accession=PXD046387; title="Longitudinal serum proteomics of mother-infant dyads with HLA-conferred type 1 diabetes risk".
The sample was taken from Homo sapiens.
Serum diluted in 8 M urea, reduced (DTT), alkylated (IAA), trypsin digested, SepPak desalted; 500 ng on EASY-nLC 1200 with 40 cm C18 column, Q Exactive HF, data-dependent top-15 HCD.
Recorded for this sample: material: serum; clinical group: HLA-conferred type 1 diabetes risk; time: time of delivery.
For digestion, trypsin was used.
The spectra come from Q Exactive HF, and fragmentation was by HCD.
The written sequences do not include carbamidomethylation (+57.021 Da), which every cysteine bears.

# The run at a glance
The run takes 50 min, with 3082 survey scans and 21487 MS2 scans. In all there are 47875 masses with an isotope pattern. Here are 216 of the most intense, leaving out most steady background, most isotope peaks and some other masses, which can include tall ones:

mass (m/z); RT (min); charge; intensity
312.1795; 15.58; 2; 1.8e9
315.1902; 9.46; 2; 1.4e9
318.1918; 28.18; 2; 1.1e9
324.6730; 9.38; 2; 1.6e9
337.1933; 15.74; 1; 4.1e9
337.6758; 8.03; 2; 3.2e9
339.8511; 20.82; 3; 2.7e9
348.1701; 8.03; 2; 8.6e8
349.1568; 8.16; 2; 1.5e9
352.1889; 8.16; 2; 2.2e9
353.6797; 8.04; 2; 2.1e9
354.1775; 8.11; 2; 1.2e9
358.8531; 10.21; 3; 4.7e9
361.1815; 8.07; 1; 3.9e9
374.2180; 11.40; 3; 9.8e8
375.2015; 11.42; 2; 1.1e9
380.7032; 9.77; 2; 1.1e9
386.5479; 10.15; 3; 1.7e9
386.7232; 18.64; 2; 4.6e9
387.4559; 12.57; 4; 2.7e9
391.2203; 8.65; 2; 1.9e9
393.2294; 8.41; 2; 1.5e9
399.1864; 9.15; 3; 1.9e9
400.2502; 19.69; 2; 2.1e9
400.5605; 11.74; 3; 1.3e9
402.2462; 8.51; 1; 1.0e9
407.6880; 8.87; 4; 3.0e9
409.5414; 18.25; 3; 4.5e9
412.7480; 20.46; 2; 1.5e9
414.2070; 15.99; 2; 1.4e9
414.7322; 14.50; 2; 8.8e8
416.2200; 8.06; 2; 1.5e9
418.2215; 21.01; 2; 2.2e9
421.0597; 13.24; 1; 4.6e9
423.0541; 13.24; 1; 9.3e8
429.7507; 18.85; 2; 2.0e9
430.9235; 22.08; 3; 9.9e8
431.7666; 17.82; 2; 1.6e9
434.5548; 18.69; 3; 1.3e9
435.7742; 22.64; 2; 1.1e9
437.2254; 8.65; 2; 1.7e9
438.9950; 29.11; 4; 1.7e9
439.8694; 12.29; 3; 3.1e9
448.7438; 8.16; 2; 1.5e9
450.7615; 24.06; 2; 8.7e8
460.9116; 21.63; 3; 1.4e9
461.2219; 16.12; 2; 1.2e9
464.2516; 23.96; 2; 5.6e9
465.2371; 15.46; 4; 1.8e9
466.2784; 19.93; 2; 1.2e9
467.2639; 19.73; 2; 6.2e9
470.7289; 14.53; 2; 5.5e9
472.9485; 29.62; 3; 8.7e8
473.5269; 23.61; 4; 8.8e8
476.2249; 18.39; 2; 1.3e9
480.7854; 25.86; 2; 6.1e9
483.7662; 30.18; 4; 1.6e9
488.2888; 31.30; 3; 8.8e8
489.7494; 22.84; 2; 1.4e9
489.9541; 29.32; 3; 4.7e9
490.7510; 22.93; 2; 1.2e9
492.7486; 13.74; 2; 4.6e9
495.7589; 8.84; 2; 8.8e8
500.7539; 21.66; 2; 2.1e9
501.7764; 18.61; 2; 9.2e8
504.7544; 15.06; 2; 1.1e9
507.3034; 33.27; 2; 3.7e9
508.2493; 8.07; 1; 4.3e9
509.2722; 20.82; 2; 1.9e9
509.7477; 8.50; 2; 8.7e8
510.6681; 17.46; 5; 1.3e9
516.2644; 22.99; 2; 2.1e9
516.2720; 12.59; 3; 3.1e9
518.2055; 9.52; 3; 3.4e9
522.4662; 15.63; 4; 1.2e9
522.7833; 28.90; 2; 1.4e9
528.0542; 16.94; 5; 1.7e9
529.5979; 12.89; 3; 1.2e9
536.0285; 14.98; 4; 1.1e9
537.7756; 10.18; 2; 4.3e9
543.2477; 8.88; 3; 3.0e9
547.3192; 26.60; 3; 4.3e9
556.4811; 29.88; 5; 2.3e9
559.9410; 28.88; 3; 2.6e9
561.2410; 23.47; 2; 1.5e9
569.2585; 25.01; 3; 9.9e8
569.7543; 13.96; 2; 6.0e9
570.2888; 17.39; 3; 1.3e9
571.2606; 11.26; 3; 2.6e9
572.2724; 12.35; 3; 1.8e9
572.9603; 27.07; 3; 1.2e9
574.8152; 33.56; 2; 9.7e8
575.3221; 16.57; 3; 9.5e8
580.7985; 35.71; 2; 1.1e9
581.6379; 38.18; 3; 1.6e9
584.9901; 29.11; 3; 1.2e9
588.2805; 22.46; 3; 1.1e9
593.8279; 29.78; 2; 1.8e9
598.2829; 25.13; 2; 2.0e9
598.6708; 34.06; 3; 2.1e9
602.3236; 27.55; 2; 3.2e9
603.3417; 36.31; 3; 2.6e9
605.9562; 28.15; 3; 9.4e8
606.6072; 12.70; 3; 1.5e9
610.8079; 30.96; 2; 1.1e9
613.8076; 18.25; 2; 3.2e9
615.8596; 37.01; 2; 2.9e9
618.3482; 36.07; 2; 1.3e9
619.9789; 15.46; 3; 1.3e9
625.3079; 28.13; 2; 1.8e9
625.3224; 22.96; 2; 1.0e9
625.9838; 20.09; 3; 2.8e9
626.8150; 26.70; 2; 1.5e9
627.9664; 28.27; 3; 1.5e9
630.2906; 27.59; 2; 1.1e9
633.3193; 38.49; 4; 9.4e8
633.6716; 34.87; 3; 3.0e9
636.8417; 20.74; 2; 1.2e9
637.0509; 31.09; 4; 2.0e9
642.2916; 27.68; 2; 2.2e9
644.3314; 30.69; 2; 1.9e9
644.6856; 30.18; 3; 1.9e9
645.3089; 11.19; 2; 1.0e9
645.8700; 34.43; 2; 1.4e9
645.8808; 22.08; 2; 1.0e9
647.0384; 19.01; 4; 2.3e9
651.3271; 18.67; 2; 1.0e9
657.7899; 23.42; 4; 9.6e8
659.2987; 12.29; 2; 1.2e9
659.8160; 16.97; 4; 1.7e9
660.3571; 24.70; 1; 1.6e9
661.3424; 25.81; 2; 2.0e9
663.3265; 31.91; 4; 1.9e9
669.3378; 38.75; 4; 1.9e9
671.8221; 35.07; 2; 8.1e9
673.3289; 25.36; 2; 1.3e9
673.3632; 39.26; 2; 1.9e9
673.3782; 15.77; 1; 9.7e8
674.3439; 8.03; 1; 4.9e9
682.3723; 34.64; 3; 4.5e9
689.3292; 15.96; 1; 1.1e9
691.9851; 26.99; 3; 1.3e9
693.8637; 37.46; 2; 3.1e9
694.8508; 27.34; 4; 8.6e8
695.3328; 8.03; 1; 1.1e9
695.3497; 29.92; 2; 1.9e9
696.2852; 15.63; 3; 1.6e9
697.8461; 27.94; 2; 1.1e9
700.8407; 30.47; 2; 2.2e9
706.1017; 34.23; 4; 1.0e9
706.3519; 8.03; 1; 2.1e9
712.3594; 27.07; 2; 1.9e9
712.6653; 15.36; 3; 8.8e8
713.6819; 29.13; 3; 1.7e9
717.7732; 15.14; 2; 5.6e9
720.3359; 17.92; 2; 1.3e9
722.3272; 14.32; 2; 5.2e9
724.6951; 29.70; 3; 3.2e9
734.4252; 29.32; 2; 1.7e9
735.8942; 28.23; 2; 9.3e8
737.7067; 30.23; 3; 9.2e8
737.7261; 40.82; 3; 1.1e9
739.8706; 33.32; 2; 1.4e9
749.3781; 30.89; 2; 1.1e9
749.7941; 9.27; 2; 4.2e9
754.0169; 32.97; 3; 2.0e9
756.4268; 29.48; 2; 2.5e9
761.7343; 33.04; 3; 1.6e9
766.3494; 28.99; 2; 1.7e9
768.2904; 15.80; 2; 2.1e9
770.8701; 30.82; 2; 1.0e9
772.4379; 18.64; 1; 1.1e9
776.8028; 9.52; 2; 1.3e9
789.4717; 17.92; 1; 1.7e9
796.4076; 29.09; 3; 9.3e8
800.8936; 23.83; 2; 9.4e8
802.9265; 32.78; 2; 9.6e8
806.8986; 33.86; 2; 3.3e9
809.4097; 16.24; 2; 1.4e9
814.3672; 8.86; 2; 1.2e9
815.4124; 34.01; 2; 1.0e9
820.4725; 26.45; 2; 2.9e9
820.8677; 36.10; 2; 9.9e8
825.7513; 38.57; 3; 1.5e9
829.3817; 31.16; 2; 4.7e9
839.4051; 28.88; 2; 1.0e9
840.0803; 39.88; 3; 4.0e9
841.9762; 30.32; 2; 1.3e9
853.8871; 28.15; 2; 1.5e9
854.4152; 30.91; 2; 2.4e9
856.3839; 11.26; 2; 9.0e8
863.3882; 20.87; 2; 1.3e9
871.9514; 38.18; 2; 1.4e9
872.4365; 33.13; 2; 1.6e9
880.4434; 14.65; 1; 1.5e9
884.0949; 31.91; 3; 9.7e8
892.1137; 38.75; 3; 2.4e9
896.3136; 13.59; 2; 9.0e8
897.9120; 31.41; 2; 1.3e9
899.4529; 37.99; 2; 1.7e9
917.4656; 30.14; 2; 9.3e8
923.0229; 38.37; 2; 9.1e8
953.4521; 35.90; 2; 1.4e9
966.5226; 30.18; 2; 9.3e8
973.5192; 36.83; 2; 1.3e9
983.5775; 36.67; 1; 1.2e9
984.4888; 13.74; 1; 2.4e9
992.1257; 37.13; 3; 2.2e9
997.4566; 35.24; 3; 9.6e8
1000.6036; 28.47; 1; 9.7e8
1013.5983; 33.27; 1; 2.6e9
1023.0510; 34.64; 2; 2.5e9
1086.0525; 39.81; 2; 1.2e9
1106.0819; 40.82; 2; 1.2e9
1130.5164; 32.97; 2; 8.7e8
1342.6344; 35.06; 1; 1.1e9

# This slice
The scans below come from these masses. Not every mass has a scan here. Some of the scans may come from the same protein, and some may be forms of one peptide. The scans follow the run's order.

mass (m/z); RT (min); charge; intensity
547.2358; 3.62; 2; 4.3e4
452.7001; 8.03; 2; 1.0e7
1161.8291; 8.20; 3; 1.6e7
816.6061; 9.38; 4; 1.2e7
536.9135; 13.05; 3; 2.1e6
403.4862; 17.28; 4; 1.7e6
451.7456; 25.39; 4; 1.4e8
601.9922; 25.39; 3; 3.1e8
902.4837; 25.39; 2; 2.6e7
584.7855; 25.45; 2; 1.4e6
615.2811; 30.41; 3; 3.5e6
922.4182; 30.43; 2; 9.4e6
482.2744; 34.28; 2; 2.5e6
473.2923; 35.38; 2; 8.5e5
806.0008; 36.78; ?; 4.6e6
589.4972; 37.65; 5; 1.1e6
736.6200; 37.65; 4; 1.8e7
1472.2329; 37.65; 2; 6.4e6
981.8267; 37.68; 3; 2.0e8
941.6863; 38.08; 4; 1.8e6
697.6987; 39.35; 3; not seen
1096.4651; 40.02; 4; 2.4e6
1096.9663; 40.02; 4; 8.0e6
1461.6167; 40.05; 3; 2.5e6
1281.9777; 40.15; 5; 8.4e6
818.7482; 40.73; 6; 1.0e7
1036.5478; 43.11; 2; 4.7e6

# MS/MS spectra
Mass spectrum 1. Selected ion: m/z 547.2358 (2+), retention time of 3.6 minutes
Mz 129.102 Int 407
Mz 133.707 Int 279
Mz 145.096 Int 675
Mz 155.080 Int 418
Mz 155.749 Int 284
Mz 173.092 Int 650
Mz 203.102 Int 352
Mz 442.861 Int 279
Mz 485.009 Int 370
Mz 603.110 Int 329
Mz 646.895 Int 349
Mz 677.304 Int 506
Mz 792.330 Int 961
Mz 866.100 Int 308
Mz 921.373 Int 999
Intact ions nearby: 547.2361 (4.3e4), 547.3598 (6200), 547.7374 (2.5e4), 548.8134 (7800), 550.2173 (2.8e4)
Shortlist:
1. ATEDEGSEQK - 90%
From: Antithrombin-III (SERPINC1, P01008)
Assigned peaks: 129.102: y1-H2O, 145.096: a2, 155.080: b2-H2O, 173.092: b2, 677.304: y6, 792.330: y7, 921.373: y8

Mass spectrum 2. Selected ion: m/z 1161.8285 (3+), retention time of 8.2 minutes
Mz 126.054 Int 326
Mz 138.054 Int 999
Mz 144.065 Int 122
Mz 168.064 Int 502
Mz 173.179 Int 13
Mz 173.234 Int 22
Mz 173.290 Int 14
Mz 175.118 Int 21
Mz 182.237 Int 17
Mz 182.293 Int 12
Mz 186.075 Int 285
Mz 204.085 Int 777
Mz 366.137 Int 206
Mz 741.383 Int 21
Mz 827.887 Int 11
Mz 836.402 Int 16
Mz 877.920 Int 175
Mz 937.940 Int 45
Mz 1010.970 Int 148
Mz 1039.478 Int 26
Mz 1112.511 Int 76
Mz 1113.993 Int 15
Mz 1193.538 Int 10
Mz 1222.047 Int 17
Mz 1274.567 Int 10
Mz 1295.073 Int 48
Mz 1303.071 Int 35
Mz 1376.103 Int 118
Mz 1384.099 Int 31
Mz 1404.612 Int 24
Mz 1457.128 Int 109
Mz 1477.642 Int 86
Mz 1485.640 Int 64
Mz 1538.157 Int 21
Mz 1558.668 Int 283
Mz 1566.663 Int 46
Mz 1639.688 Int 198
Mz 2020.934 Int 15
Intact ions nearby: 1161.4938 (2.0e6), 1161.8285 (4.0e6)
Shortlist: no reliable match

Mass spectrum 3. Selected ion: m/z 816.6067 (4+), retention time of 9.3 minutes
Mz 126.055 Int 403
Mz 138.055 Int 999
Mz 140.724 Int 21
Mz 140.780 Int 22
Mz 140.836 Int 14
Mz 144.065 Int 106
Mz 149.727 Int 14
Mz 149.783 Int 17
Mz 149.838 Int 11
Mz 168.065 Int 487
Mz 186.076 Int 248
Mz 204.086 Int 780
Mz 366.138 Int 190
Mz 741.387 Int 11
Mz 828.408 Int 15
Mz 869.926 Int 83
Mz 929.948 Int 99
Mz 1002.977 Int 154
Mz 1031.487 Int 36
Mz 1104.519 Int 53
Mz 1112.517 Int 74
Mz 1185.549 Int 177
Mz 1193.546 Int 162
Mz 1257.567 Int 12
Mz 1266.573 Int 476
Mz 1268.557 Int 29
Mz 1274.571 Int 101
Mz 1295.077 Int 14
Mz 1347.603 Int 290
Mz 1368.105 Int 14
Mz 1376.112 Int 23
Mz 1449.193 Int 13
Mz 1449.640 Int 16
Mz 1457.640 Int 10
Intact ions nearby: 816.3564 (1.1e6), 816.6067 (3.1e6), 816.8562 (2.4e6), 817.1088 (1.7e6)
Shortlist: unassigned

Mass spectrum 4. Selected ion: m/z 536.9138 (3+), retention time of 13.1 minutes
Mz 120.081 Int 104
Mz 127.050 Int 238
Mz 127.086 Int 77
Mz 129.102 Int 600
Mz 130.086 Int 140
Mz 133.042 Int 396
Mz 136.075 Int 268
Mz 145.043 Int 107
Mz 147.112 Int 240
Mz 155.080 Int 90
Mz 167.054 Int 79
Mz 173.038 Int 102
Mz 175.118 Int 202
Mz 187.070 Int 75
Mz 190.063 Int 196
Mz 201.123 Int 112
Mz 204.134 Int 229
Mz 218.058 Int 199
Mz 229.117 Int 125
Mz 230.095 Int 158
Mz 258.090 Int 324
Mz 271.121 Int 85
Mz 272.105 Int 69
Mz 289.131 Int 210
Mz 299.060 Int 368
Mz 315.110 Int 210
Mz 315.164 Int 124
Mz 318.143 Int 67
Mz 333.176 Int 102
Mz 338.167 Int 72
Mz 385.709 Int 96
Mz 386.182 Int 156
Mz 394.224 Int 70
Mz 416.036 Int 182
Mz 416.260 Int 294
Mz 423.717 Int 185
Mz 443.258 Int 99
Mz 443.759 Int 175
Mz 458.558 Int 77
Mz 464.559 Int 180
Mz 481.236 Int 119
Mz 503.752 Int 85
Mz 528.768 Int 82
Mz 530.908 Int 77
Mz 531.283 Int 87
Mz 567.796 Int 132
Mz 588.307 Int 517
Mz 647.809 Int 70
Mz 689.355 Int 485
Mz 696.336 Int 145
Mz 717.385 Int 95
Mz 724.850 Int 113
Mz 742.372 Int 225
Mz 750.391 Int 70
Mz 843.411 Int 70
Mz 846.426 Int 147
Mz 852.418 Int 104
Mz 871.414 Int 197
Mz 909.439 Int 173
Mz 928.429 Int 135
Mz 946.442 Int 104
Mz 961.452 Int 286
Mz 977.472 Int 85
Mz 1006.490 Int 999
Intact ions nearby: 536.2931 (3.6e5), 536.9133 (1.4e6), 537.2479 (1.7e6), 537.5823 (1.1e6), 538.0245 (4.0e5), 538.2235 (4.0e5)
Shortlist:
1. CGPCKPGYTGDQIR - 99%
From: Thrombospondin-4 (THBS4, P35443)
Assigned peaks: 127.086: int(GP-CO), 133.042: a1, 136.075: immonium Y, 155.080: int(GP), 175.118: y1, 190.063: a2, 218.058: b2, 230.095: int(PC-CO), 258.090: int(PC), 289.131: int(CK), 315.110: b3, 318.143: int(PGY), 386.182: int(PCK), 416.260: y3, 464.559: y12 3+, 503.752: y9 2+, 530.908: parent-H2O 3+, 531.283: y4, 567.796: y10 2+, 588.307: y5, 647.809: y11 2+, 689.355: y6, 696.336: y12 2+, 724.850: y13 2+, 852.418: y7, 909.439: y8, 1006.490: y9

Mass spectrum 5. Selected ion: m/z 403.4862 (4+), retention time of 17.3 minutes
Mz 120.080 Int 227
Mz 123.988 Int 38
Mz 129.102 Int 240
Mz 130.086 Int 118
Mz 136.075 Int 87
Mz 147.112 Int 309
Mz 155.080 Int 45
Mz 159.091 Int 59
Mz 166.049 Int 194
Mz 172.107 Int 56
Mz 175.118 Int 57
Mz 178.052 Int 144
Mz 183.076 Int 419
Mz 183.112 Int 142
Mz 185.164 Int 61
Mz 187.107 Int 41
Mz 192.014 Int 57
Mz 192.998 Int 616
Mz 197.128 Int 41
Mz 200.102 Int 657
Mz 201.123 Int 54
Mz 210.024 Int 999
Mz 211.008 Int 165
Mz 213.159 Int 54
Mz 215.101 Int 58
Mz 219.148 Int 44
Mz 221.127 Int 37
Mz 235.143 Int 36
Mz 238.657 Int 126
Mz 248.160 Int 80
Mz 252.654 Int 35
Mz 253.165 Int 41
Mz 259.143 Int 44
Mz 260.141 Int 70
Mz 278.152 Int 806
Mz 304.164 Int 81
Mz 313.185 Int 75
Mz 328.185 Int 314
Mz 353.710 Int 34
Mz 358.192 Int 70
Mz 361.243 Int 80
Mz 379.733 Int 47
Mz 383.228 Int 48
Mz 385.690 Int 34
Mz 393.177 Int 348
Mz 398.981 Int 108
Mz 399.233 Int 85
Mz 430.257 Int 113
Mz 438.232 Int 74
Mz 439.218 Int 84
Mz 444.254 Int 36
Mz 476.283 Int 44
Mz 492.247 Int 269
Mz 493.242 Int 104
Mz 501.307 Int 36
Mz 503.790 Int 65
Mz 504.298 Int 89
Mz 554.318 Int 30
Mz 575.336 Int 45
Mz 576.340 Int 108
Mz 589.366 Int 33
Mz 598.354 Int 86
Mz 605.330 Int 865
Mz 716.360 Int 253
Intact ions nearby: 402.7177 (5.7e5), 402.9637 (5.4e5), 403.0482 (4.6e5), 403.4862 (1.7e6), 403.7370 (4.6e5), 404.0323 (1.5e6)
Shortlist:
1. IRPHTFTGLSGLRR - 90%
From: Insulin-like growth factor-binding protein complex acid labile subunit (IGFALS, P35858)
Assigned peaks: 120.080: immonium F, 175.118: y1, 252.654: b4 2+, 253.165: b2-NH3, 304.164: b8 3+, 379.733: y7 2+, 398.981: parent-H2O 4+, 399.233: parent-NH3 4+, 430.257: y8 2+, 503.790: y9 2+, 504.298: b4, 554.318: y10 2+
Probable second peptide in the scan: AQLVDMK (2+), giving 147.112: y1, 200.102: b2, 278.152: y2, 313.185: b3, 393.177: y3, 492.247: y4, 605.330: y5

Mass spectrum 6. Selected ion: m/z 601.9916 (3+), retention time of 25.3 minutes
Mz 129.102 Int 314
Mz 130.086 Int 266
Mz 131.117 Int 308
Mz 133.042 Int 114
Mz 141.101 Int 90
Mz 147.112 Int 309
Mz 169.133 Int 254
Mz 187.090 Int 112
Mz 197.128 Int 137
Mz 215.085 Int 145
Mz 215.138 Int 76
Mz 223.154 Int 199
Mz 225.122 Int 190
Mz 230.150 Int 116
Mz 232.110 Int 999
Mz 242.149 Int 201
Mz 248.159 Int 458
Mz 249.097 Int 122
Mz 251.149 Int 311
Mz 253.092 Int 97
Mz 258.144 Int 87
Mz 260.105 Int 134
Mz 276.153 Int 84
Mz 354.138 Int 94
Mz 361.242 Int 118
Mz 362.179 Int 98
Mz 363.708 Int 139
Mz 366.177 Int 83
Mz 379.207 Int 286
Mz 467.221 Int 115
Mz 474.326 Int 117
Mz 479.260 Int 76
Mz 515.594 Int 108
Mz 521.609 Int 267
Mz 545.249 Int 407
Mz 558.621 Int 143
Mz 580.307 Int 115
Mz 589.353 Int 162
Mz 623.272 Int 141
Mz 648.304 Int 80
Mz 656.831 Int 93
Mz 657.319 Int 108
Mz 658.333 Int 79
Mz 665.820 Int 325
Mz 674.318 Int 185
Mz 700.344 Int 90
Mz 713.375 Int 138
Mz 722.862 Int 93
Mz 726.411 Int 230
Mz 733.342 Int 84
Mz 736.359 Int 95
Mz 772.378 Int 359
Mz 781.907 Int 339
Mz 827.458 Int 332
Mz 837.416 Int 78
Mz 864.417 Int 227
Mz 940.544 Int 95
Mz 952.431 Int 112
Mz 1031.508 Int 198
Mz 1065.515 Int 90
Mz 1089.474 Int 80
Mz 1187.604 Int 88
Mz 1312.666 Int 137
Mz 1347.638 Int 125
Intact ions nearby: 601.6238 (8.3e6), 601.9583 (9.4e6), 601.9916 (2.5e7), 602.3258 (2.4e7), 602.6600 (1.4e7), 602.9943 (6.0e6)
Shortlist:
1. LQHLENELTHDIITK - 99%
From: Alpha-1-antitrypsin (SERPINA1, P01009)
Assigned peaks: 129.102: y1-H2O, 130.086: y1-NH3, 147.112: y1, 225.122: b2-NH3, 230.150: y2-H2O, 242.149: b2, 248.159: y2, 354.138: int(THD), 361.242: y3, 362.179: b3-NH3, 363.708: y6 2+, 366.177: int(HDI), 379.207: b3, 467.221: int(LTHD), 474.326: y4, 479.260: int(HDII), 521.609: y13 3+, 589.353: y5, 656.831: y11 2+, 665.820: b11 2+, 713.375: y12 2+, 726.411: y6, 781.907: y13 2+, 827.458: y7, 837.416: y14-NH3 2+, 864.417: b7, 940.544: y8, 1312.666: y11

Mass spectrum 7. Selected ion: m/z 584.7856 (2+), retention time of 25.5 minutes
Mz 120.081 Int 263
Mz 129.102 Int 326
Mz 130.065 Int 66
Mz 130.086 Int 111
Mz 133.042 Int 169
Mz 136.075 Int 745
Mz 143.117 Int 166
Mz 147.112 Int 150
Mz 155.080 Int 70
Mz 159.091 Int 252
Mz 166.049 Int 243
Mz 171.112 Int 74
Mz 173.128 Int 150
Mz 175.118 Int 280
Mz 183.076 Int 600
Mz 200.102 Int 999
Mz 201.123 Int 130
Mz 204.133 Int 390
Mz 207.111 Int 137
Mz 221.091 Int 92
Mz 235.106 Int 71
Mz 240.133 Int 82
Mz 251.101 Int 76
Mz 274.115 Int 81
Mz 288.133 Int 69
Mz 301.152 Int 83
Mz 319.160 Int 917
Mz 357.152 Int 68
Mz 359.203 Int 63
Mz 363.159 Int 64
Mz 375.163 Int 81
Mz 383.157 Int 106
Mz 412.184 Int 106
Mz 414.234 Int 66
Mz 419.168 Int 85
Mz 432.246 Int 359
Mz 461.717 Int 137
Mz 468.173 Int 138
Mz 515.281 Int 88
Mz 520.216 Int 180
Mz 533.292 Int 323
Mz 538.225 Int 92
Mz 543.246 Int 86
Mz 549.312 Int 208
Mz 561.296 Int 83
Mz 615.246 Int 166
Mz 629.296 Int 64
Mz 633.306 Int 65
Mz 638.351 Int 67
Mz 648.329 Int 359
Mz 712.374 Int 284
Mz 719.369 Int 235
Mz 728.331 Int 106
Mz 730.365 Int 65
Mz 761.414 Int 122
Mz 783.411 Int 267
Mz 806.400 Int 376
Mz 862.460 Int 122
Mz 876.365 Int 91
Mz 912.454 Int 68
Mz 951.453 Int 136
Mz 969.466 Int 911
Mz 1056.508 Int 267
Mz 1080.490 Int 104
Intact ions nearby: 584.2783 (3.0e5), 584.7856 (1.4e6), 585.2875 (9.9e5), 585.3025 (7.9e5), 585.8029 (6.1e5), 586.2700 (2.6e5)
Shortlist:
1. AQYSWTIN[+0.9840]GK - 99%
From: Pregnancy-specific beta-1-glycoprotein 4 (PSG4, Q00888) (or a close relative)
Assigned peaks: 129.102: y1-H2O, 130.086: y1-NH3, 136.075: immonium Y, 147.112: y1, 159.091: immonium W, 183.076: b2-NH3, 200.102: b2, 204.133: y2, 251.101: int(YS), 274.115: int(SW), 288.133: int(WT), 301.152: y3-H2O, 319.160: y3, 357.152: int(SWT-H2O), 375.163: int(SWT), 414.234: y4-H2O, 432.246: y4, 515.281: y5-H2O, 533.292: y5, 538.225: int(YSWT), 719.369: y6, 806.400: y7, 951.453: y8-H2O, 969.466: y8, 1080.490: y9-NH3

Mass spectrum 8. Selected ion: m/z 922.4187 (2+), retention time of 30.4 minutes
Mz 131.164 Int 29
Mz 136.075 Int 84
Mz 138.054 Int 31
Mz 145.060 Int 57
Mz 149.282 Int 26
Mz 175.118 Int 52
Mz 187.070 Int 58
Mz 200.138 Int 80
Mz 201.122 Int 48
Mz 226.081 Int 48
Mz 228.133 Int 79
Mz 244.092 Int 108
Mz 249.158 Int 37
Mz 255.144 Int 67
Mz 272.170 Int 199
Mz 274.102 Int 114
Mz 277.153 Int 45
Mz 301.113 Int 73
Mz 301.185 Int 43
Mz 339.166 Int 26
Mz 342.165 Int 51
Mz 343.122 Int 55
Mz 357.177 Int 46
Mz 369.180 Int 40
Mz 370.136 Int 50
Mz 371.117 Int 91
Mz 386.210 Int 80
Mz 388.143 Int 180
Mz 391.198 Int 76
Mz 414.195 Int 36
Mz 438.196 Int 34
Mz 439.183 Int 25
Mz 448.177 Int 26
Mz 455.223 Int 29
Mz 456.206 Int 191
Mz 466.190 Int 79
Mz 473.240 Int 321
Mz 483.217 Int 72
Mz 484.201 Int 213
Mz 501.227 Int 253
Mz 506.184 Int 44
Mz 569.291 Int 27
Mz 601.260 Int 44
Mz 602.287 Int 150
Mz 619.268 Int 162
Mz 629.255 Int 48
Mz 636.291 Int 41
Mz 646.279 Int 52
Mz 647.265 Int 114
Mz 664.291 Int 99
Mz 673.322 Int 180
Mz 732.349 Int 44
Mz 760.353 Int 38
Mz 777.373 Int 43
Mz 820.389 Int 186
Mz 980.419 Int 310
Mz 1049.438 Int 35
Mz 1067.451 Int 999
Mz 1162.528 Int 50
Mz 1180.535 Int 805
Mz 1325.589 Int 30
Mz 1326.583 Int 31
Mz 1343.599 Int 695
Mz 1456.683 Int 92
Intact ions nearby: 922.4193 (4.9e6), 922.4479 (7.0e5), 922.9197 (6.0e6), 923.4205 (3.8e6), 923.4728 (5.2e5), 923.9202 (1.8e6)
Shortlist:
1. SGENLYLSCFAESNPR - 99%
From: Pregnancy-specific beta-1-glycoprotein 4 (PSG4, Q00888)
Assigned peaks: 136.075: immonium Y, 145.060: b2, 175.118: y1, 187.070: int(GE), 200.138: int(NL-CO), 201.122: int(LS), 226.081: int(EN-H2O), 228.133: int(NL), 244.092: int(EN), 249.158: int(LY-CO), 255.144: y2-NH3, 272.170: y2, 274.102: b3, 277.153: int(LY), 301.113: int(GEN), 339.166: int(ENL-H2O), 357.177: int(ENL), 370.136: b4-H2O, 371.117: b4-NH3, 386.210: y3, 388.143: b4, 391.198: int(NLY), 414.195: int(GENL), 473.240: y4, 483.217: b5-H2O, 484.201: b5-NH3, 501.227: b5, 602.287: y5, 636.291: a6, 646.279: b6-H2O, 647.265: b6-NH3, 664.291: b6, 673.322: y6, 760.353: b7-NH3, 777.373: b7, 820.389: y7, 980.419: y8, 1049.438: y9-H2O, 1067.451: y9, 1162.528: y10-H2O, 1180.535: y10, 1325.589: y11-H2O, 1326.583: y11-H2O 13C, 1343.599: y11, 1456.683: y12

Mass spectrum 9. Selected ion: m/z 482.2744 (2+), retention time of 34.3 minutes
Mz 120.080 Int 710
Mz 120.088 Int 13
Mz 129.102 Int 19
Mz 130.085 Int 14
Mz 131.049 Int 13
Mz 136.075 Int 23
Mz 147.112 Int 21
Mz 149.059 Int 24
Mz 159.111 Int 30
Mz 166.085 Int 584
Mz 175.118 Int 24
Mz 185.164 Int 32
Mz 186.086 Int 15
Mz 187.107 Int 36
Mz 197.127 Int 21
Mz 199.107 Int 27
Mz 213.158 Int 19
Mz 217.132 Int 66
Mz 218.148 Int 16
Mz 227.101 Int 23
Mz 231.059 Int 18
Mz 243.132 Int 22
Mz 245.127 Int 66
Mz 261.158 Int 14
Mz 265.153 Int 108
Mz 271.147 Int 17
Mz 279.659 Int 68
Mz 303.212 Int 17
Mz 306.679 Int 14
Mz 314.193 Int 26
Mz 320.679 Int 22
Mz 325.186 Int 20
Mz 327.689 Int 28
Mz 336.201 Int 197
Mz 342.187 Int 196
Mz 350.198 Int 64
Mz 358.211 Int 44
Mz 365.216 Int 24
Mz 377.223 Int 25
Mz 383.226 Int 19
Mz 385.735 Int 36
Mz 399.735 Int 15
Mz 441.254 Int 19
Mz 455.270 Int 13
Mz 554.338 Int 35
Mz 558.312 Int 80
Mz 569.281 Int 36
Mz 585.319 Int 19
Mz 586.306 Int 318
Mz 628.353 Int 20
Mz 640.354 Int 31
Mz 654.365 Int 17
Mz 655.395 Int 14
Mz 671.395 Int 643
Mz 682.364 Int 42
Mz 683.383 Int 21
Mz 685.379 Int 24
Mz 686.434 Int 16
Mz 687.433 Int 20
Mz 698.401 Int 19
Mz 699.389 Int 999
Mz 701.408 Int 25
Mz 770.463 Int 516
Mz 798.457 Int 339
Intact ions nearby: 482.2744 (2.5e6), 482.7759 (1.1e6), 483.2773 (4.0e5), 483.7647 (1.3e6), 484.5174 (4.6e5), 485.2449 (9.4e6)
Shortlist:
1. ANRPFLVF - 95%
From: Antithrombin-III (SERPINC1, P01008)
Assigned peaks: 120.080: immonium F, 166.085: y1, 185.164: int(LV-CO), 186.086: b2, 213.158: int(LV), 217.132: int(PF-CO), 245.127: int(PF), 261.158: int(FL), 265.153: y2, 271.147: int(NR), 314.193: a3, 342.187: b3, 350.198: b6 2+, 358.211: int(PFL), 399.735: b7 2+, 558.312: a5, 569.281: b5-NH3, 586.306: b5, 671.395: a6, 682.364: b6-NH3, 699.389: b6, 770.463: a7, 798.457: b7

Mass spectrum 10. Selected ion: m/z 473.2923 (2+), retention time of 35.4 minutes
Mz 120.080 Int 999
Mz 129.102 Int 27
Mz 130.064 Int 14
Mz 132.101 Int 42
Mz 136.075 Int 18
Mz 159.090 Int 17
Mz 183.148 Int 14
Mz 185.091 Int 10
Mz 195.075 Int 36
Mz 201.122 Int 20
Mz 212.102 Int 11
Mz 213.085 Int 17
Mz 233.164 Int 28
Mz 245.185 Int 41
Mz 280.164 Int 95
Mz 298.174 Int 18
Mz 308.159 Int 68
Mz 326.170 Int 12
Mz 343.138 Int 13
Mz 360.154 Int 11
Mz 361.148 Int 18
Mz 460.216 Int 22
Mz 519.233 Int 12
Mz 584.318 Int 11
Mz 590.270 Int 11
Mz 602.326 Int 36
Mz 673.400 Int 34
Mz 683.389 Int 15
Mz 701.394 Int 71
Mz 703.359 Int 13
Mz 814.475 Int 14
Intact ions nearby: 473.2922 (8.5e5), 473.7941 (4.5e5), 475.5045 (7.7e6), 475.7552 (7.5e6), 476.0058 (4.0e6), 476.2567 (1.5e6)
Shortlist:
1. KLSSWVLL - 65%
From: Alpha-1-antitrypsin (SERPINA1, P01009), if the peptide is right
Assigned peaks: 132.101: y1, 159.090: immonium W, 245.185: y2, 584.318: b5-H2O, 602.326: b5, 673.400: a6, 683.389: b6-H2O, 701.394: b6, 814.475: b7

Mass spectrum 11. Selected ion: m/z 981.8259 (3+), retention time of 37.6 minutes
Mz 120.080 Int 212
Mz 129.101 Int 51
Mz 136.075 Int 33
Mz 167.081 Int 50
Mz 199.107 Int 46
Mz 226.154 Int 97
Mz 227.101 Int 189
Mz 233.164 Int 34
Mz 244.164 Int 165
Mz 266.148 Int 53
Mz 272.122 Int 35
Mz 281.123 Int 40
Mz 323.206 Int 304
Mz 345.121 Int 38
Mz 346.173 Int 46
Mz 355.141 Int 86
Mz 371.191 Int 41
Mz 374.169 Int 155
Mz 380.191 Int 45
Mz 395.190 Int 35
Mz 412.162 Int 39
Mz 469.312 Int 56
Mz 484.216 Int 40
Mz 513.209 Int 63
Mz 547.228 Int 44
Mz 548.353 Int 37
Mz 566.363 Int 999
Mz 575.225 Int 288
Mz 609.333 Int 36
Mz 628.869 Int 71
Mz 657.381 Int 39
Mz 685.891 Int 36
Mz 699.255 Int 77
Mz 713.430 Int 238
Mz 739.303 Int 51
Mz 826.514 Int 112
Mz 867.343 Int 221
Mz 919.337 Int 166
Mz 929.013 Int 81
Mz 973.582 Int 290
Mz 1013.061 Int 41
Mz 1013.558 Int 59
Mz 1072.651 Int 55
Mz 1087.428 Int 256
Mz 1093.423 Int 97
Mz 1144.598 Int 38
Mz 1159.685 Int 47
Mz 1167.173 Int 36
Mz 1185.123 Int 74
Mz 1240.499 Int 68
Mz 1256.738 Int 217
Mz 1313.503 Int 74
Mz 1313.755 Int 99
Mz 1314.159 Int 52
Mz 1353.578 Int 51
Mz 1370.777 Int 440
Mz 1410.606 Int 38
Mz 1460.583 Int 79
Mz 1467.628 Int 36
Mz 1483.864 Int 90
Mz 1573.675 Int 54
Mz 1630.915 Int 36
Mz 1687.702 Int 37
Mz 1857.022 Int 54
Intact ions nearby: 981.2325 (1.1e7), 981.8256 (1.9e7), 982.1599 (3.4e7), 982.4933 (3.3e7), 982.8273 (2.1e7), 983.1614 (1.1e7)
Shortlist:
1. YGPPCPSCPAPEFLGGPSVFLFPPKPK - 99%
From: Immunoglobulin heavy constant gamma 4 (IGHG4, P01861)
Assigned peaks: 120.080: immonium F, 129.101: y1-H2O, 136.075: immonium Y, 199.107: int(PE-CO), 226.154: y2-H2O, 227.101: int(PE), 244.164: y2, 266.148: int(PAP), 323.206: int(PPK), 345.121: int(CPS), 355.141: int(PPC), 374.169: int(PEF), 395.190: int(PAPE), 412.162: int(GPPC), 469.312: y4, 513.209: int(PSCPA), 547.228: a5, 566.363: y5, 575.225: b5, 628.869: y11 2+, 657.381: y12 2+, 685.891: y13 2+, 699.255: int(PPCPSC), 713.430: y6, 826.514: y7, 919.337: b8, 929.013: y17 2+, 973.582: y8, 1013.061: y19 2+, 1013.558: y19 2+ 13C, 1072.651: y9, 1087.428: b10, 1159.685: y10, 1185.123: y22 2+, 1256.738: y11, 1313.755: y12, 1370.777: y13, 1460.583: b13, 1483.864: y14, 1573.675: b14, 1630.915: y15, 1687.702: b16, 1857.022: y17

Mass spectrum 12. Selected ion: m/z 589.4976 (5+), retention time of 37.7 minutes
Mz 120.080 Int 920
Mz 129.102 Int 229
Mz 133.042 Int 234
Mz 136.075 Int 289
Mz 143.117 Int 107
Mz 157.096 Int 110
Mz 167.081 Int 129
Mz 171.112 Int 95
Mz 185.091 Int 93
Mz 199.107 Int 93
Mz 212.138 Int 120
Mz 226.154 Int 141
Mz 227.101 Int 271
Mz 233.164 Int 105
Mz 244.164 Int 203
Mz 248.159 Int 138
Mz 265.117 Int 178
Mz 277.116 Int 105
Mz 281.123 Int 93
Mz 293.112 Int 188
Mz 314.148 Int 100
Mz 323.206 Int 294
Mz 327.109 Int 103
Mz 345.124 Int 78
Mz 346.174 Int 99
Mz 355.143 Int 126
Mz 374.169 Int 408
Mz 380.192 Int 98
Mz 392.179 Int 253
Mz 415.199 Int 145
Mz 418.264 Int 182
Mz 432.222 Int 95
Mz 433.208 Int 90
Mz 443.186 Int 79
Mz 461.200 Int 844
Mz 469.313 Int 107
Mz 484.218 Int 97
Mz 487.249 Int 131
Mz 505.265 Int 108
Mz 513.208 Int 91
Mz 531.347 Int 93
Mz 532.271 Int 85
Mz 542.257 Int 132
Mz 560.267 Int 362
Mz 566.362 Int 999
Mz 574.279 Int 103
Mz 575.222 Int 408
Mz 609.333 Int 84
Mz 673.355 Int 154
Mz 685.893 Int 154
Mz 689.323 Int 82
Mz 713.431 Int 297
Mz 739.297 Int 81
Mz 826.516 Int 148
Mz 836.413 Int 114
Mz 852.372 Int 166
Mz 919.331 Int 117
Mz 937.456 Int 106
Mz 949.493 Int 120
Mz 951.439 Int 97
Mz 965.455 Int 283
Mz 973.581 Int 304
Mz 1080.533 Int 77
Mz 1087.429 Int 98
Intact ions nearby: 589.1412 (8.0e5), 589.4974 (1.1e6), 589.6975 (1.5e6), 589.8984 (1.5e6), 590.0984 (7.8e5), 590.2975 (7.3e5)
The same neutral mass as scan 11, in a different charge state and at about the same time. The peaks in common include that scan's b10, y2, y4, y5, y6, y7, y8 and y13 2+.
Shortlist:
1. YGPPCPSCPAPEFLGGPSVFLFPPKPK - 90%
From: Immunoglobulin heavy constant gamma 4 (IGHG4, P01861)
Assigned peaks: 120.080: immonium F, 129.102: y1-H2O, 133.042: immonium C(cam), 136.075: immonium Y, 226.154: y2-H2O, 244.164: y2, 323.206: int(PPK), 327.109: int(CPS-H2O), 345.124: int(CPS), 355.143: int(PPC), 374.169: int(PEF), 415.199: b4, 469.313: y4, 513.208: int(PSCPA), 542.257: int(PAPEF), 566.362: y5, 575.222: b5, 685.893: y13 2+, 713.431: y6, 826.516: y7, 919.331: b8, 973.581: y8, 1087.429: b10

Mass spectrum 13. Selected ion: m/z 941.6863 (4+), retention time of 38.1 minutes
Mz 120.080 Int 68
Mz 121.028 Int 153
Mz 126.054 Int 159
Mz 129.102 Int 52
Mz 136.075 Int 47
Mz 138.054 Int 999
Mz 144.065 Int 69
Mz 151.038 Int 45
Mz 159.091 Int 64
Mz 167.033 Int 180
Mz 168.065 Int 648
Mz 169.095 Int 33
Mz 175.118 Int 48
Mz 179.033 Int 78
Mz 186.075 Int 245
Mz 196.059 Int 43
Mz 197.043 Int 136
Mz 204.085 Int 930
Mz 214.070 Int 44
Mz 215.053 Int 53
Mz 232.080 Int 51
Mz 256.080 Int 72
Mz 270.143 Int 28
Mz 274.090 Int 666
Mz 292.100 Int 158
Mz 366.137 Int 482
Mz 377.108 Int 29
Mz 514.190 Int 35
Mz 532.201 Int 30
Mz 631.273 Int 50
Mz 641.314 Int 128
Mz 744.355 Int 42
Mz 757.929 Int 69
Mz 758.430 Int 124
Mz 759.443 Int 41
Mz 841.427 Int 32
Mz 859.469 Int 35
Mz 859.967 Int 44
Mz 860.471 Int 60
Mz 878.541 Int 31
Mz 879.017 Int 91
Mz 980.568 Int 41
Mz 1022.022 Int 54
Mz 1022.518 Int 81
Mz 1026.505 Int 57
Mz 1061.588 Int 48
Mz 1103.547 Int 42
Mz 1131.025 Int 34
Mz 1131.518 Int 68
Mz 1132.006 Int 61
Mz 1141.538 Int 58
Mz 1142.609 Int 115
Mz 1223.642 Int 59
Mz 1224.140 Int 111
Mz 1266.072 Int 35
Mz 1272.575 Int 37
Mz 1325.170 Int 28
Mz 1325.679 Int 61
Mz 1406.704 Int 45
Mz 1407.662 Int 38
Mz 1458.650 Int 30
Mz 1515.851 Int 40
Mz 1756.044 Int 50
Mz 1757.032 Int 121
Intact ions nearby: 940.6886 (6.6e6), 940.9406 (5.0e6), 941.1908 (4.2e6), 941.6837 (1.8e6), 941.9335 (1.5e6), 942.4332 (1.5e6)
Shortlist:
1. EAMEAVILTCDPATPAASYQWWMN[+0.9840]GQSLPMTHR - 80%
From: Pregnancy-specific beta-1-glycoprotein 4 (PSG4, Q00888), if the peptide is right
Assigned peaks: 136.075: immonium Y, 159.091: immonium W, 175.118: y1, 514.190: b5-H2O, 532.201: b5, 631.273: b6, 641.314: y5, 744.355: b7, 841.427: y7, 1026.505: y9, 1131.518: y19 2+, 1141.538: y10, 1266.072: y22 2+, 1272.575: y11, 1458.650: y12

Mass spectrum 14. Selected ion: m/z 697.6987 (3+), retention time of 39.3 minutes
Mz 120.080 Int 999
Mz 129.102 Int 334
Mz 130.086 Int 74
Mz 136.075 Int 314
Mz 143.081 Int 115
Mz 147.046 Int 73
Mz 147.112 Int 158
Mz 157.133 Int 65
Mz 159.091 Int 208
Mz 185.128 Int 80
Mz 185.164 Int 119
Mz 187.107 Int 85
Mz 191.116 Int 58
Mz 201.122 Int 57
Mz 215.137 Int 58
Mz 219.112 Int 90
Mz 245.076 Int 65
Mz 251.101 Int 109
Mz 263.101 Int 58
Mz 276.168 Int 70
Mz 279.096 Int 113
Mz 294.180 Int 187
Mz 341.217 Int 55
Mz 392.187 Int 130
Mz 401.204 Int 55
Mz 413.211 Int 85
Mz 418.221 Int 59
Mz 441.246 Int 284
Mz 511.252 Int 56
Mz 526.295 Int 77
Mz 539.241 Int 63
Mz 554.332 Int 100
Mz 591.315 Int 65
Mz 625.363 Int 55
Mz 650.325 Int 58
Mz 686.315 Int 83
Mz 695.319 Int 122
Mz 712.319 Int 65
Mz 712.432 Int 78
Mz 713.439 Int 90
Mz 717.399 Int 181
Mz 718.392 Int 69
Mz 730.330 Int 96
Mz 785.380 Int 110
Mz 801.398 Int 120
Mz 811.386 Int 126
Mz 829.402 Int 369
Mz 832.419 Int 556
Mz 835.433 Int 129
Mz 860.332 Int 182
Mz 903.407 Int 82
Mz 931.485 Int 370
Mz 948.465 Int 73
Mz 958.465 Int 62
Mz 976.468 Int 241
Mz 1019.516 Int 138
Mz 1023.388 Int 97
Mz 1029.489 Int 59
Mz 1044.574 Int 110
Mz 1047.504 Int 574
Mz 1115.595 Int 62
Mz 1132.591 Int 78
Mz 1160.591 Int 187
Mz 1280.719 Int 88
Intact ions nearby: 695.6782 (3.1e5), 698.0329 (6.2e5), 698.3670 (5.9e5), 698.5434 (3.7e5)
Shortlist:
1. ELDRDTVFALVN[+0.9840]YIFFK - 99%
From: Alpha-1-antitrypsin (SERPINA1, P01009)
Assigned peaks: 120.080: immonium F, 129.102: y1-H2O, 130.086: y1-NH3, 136.075: immonium Y, 147.112: y1, 157.133: int(AL-CO), 185.128: int(AL), 191.116: int(FA-CO), 201.122: int(TV), 215.137: a2, 219.112: int(FA), 251.101: int(N[+0.9840]Y-CO), 276.168: y2-H2O, 279.096: int(N[+0.9840]Y), 294.180: y2, 441.246: y3, 554.332: y4, 712.319: b6-H2O, 717.399: y5, 730.330: b6, 811.386: b7-H2O, 829.402: b7, 832.419: y6, 931.485: y7, 958.465: b8-H2O, 976.468: b8, 1019.516: a9, 1029.489: b9-H2O, 1044.574: y8, 1047.504: b9, 1115.595: y9, 1132.591: a10, 1160.591: b10

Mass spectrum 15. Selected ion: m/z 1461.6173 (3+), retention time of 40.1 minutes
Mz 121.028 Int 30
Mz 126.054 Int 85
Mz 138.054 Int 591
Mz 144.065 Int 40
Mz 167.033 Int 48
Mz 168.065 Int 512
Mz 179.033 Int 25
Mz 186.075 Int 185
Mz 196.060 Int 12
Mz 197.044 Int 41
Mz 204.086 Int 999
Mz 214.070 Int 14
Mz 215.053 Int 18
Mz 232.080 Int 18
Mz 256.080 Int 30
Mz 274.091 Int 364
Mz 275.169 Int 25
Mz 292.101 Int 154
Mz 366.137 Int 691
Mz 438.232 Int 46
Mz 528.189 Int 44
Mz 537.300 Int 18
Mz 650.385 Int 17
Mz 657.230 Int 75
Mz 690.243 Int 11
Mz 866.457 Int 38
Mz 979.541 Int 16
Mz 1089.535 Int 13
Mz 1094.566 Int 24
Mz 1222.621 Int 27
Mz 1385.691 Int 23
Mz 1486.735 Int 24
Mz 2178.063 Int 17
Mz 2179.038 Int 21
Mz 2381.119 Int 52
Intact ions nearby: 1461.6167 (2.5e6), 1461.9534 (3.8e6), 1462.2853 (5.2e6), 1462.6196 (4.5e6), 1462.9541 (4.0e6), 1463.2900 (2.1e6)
Shortlist:
1. SLTFN[+2204.7724]ETYQDISELVYGAK - 90%
From: Antithrombin-III (SERPINC1, P01008)
Assigned peaks: 138.054: HexNAc fragment, 144.065: HexNAc fragment, 168.065: HexNAc-2H2O, 186.075: HexNAc-H2O, 204.086: HexNAc, 274.091: NeuAc-H2O, 275.169: y3, 292.101: NeuAc, 366.137: HexHexNAc, 438.232: y4, 528.189: Hex2HexNAc, 537.300: y5, 650.385: y6, 657.230: HexHexNAcNeuAc, 866.457: y8, 979.541: y9, 1089.535: Y0 2+, 1094.566: y10, 1222.621: y11, 1385.691: y12, 1486.735: y13, 2178.063: Y0, 2381.119: Y1

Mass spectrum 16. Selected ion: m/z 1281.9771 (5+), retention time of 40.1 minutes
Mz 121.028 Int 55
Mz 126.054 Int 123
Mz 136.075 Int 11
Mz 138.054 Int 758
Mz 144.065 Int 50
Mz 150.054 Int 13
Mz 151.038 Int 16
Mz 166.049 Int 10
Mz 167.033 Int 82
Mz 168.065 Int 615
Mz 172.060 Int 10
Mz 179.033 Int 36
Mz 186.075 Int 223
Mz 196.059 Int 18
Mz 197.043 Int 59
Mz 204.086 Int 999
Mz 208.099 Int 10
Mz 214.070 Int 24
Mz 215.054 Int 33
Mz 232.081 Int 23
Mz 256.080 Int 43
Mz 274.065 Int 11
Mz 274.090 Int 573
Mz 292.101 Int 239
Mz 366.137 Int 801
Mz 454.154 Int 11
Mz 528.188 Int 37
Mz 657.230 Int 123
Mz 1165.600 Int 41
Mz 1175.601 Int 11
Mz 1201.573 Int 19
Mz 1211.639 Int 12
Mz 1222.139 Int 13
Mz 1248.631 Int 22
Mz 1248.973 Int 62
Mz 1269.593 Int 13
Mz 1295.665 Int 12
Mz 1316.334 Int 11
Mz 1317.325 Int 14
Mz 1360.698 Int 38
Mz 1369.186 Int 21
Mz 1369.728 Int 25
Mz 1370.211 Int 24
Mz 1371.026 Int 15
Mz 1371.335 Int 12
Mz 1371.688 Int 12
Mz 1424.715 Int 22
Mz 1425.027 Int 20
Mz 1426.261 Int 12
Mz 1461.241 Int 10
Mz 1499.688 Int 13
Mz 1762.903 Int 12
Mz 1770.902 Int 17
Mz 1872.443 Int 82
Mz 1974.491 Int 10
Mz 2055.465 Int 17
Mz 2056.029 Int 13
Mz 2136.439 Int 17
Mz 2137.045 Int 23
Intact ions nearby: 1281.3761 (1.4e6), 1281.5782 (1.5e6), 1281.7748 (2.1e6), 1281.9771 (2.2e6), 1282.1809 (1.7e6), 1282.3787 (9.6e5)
Shortlist: none found

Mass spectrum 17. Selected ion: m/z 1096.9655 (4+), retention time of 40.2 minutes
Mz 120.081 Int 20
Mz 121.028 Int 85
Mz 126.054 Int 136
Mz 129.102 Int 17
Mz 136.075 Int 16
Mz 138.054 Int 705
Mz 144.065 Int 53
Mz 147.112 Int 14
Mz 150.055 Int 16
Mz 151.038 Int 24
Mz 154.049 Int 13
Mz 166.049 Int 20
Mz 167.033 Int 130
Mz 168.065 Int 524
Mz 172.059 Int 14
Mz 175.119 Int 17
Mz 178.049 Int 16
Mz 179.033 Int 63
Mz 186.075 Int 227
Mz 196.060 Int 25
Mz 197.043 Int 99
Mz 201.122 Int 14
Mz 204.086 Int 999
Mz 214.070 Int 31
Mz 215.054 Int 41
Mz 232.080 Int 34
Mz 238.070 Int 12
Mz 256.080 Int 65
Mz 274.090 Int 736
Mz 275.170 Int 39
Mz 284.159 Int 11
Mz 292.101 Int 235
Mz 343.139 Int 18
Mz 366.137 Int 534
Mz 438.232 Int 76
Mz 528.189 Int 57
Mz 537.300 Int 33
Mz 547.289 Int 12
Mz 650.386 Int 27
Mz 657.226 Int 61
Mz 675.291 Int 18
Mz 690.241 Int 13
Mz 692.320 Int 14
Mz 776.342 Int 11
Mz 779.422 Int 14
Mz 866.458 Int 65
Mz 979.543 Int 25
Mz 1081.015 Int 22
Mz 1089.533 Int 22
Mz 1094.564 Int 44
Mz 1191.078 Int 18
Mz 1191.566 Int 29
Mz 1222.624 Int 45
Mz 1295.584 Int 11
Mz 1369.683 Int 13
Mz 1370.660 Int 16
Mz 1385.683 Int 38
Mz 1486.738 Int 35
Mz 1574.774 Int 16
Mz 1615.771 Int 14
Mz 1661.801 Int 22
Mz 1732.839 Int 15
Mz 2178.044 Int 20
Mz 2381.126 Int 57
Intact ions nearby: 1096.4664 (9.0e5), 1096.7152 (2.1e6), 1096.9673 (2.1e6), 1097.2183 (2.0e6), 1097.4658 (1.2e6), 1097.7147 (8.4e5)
Shortlist:
1. SLTFN[+2204.7724]ETYQDISELVYGAK via the M+2 peak - 90%
From: Antithrombin-III (SERPINC1, P01008)
Assigned peaks: 120.081: immonium F, 129.102: y1-H2O, 136.075: immonium Y, 138.054: HexNAc fragment, 144.065: HexNAc fragment, 147.112: y1, 168.065: HexNAc-2H2O, 186.075: HexNAc-H2O, 201.122: b2, 204.086: HexNAc, 274.090: NeuAc-H2O, 275.170: y3, 284.159: b3-H2O, 292.101: NeuAc, 366.137: HexHexNAc, 438.232: y4, 528.189: Hex2HexNAc, 537.300: y5, 650.386: y6, 657.226: HexHexNAcNeuAc, 675.291: b6-NH3, 692.320: b6, 776.342: b7-NH3, 779.422: y7, 866.458: y8, 979.543: y9, 1089.533: Y0 2+, 1094.564: y10, 1222.624: y11, 1295.584: b11-NH3, 1385.683: y12, 1486.738: y13, 1615.771: y14, 2178.044: Y0, 2381.126: Y1

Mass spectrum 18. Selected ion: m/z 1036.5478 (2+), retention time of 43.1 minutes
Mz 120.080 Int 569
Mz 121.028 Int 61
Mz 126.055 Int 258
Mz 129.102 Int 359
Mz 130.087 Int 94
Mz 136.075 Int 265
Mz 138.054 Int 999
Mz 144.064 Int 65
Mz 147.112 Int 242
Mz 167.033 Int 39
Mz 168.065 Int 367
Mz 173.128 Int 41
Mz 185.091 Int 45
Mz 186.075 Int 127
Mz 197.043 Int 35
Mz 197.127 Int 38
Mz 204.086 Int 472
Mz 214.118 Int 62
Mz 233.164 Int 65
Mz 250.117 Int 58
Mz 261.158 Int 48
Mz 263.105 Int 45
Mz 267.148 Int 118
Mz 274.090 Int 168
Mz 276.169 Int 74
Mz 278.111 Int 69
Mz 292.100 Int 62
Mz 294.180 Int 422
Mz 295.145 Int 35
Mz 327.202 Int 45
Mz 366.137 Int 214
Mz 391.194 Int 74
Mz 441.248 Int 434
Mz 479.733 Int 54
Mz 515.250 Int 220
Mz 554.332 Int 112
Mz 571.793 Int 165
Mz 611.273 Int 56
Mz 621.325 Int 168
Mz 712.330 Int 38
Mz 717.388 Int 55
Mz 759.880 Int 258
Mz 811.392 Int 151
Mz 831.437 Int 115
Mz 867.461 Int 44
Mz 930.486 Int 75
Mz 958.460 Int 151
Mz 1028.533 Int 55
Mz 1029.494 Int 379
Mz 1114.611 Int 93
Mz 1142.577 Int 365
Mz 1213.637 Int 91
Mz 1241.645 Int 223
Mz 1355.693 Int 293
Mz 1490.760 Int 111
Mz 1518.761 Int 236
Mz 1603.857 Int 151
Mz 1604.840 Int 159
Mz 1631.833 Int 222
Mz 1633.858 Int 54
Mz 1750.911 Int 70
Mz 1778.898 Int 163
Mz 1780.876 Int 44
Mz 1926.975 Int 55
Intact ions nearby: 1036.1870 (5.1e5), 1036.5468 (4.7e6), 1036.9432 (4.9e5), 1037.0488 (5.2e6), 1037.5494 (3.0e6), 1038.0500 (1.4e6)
Shortlist:
1. ELD[-18.0106]RDTVFALVNYIFFK - 30%
2. ELDRD[-18.0106]TVFALVNYIFFK - 30%
3. E[-18.0106]LDRDTVFALVNYIFFK - 10%
4. ELDRDT[-18.0106]VFALVNYIFFK - 10%
From: Alpha-1-antitrypsin (SERPINA1, P01009)
Assigned peaks for the first candidate: 120.080: immonium F, 129.102: y1-H2O, 130.087: y1-NH3, 136.075: immonium Y, 147.112: y1, 214.118: int(VN), 233.164: int(IF-CO), 250.117: int(NY-CO), 261.158: int(IF), 276.169: y2-H2O, 278.111: int(NY), 294.180: y2, 327.202: int(LVN), 391.194: int(NYI), 441.248: y3, 479.733: b8 2+, 515.250: b9 2+, 554.332: y4, 571.793: b10 2+, 611.273: b5, 621.325: b11 2+, 712.330: b6, 717.388: y5, 759.880: b13 2+, 811.392: b7, 831.437: y6, 958.460: b8, 1029.494: b9, 1142.577: b10, 1241.645: b11, 1355.693: b12, 1490.760: a13, 1518.761: b13, 1631.833: b14, 1750.911: a15, 1778.898: b15

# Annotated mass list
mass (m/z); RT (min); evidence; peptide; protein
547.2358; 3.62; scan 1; ATEDEGSEQK; SERPINC1
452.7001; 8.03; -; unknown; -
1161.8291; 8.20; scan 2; unknown; -
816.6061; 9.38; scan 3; unknown; -
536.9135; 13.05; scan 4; CGPCKPGYTGDQIR; THBS4
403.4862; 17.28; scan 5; IRPHTFTGLSGLRR; IGFALS
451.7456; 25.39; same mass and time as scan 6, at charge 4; LQHLENELTHDIITK; SERPINA1
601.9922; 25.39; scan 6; LQHLENELTHDIITK; SERPINA1
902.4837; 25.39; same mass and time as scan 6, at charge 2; LQHLENELTHDIITK; SERPINA1
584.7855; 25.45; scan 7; AQYSWTIN[+0.9840]GK; PSG4 (or a close relative)
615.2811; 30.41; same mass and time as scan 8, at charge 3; SGENLYLSCFAESNPR; PSG4
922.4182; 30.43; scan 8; SGENLYLSCFAESNPR; PSG4
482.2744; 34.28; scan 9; ANRPFLVF; SERPINC1
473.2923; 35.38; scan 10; KLSSWVLL (uncertain); SERPINA1, if the peptide is right
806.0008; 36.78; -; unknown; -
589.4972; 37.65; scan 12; YGPPCPSCPAPEFLGGPSVFLFPPKPK; IGHG4
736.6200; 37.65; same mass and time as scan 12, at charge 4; YGPPCPSCPAPEFLGGPSVFLFPPKPK; IGHG4
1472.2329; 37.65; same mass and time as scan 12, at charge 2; YGPPCPSCPAPEFLGGPSVFLFPPKPK; IGHG4
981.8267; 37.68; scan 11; YGPPCPSCPAPEFLGGPSVFLFPPKPK; IGHG4
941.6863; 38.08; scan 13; EAMEAVILTCDPATPAASYQWWMN[+0.9840]GQSLPMTHR (uncertain); PSG4, if the peptide is right
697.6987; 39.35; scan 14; ELDRDTVFALVN[+0.9840]YIFFK; SERPINA1
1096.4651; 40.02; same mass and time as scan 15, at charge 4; SLTFN[+2204.7724]ETYQDISELVYGAK; SERPINC1
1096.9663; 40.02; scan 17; SLTFN[+2204.7724]ETYQDISELVYGAK via the M+2 peak; SERPINC1
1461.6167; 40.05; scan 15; SLTFN[+2204.7724]ETYQDISELVYGAK; SERPINC1
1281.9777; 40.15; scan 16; unknown; -
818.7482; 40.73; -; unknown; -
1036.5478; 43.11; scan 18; ELD[-18.0106]RDTVFALVNYIFFK (site uncertain); SERPINA1

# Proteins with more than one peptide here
- Scans 1, 9, 15 and 17: 3 peptides of Antithrombin-III (SERPINC1, P01008). These scans cover residues 62-71, 183-201 and 436-443 of its 464 residues.
- Scans 6, 14 and 18: 2 peptides of Alpha-1-antitrypsin (SERPINA1, P01009). These scans cover residues 199-215 and 284-298 of its 418 residues. Scan 10 may belong here too.
- Scans 7 and 8: 2 peptides of Pregnancy-specific beta-1-glycoprotein 4 (PSG4, Q00888). These scans cover residues 346-371 of its 419 residues. 1 of the peptides could also come from a close relative. Scan 13 may belong here too.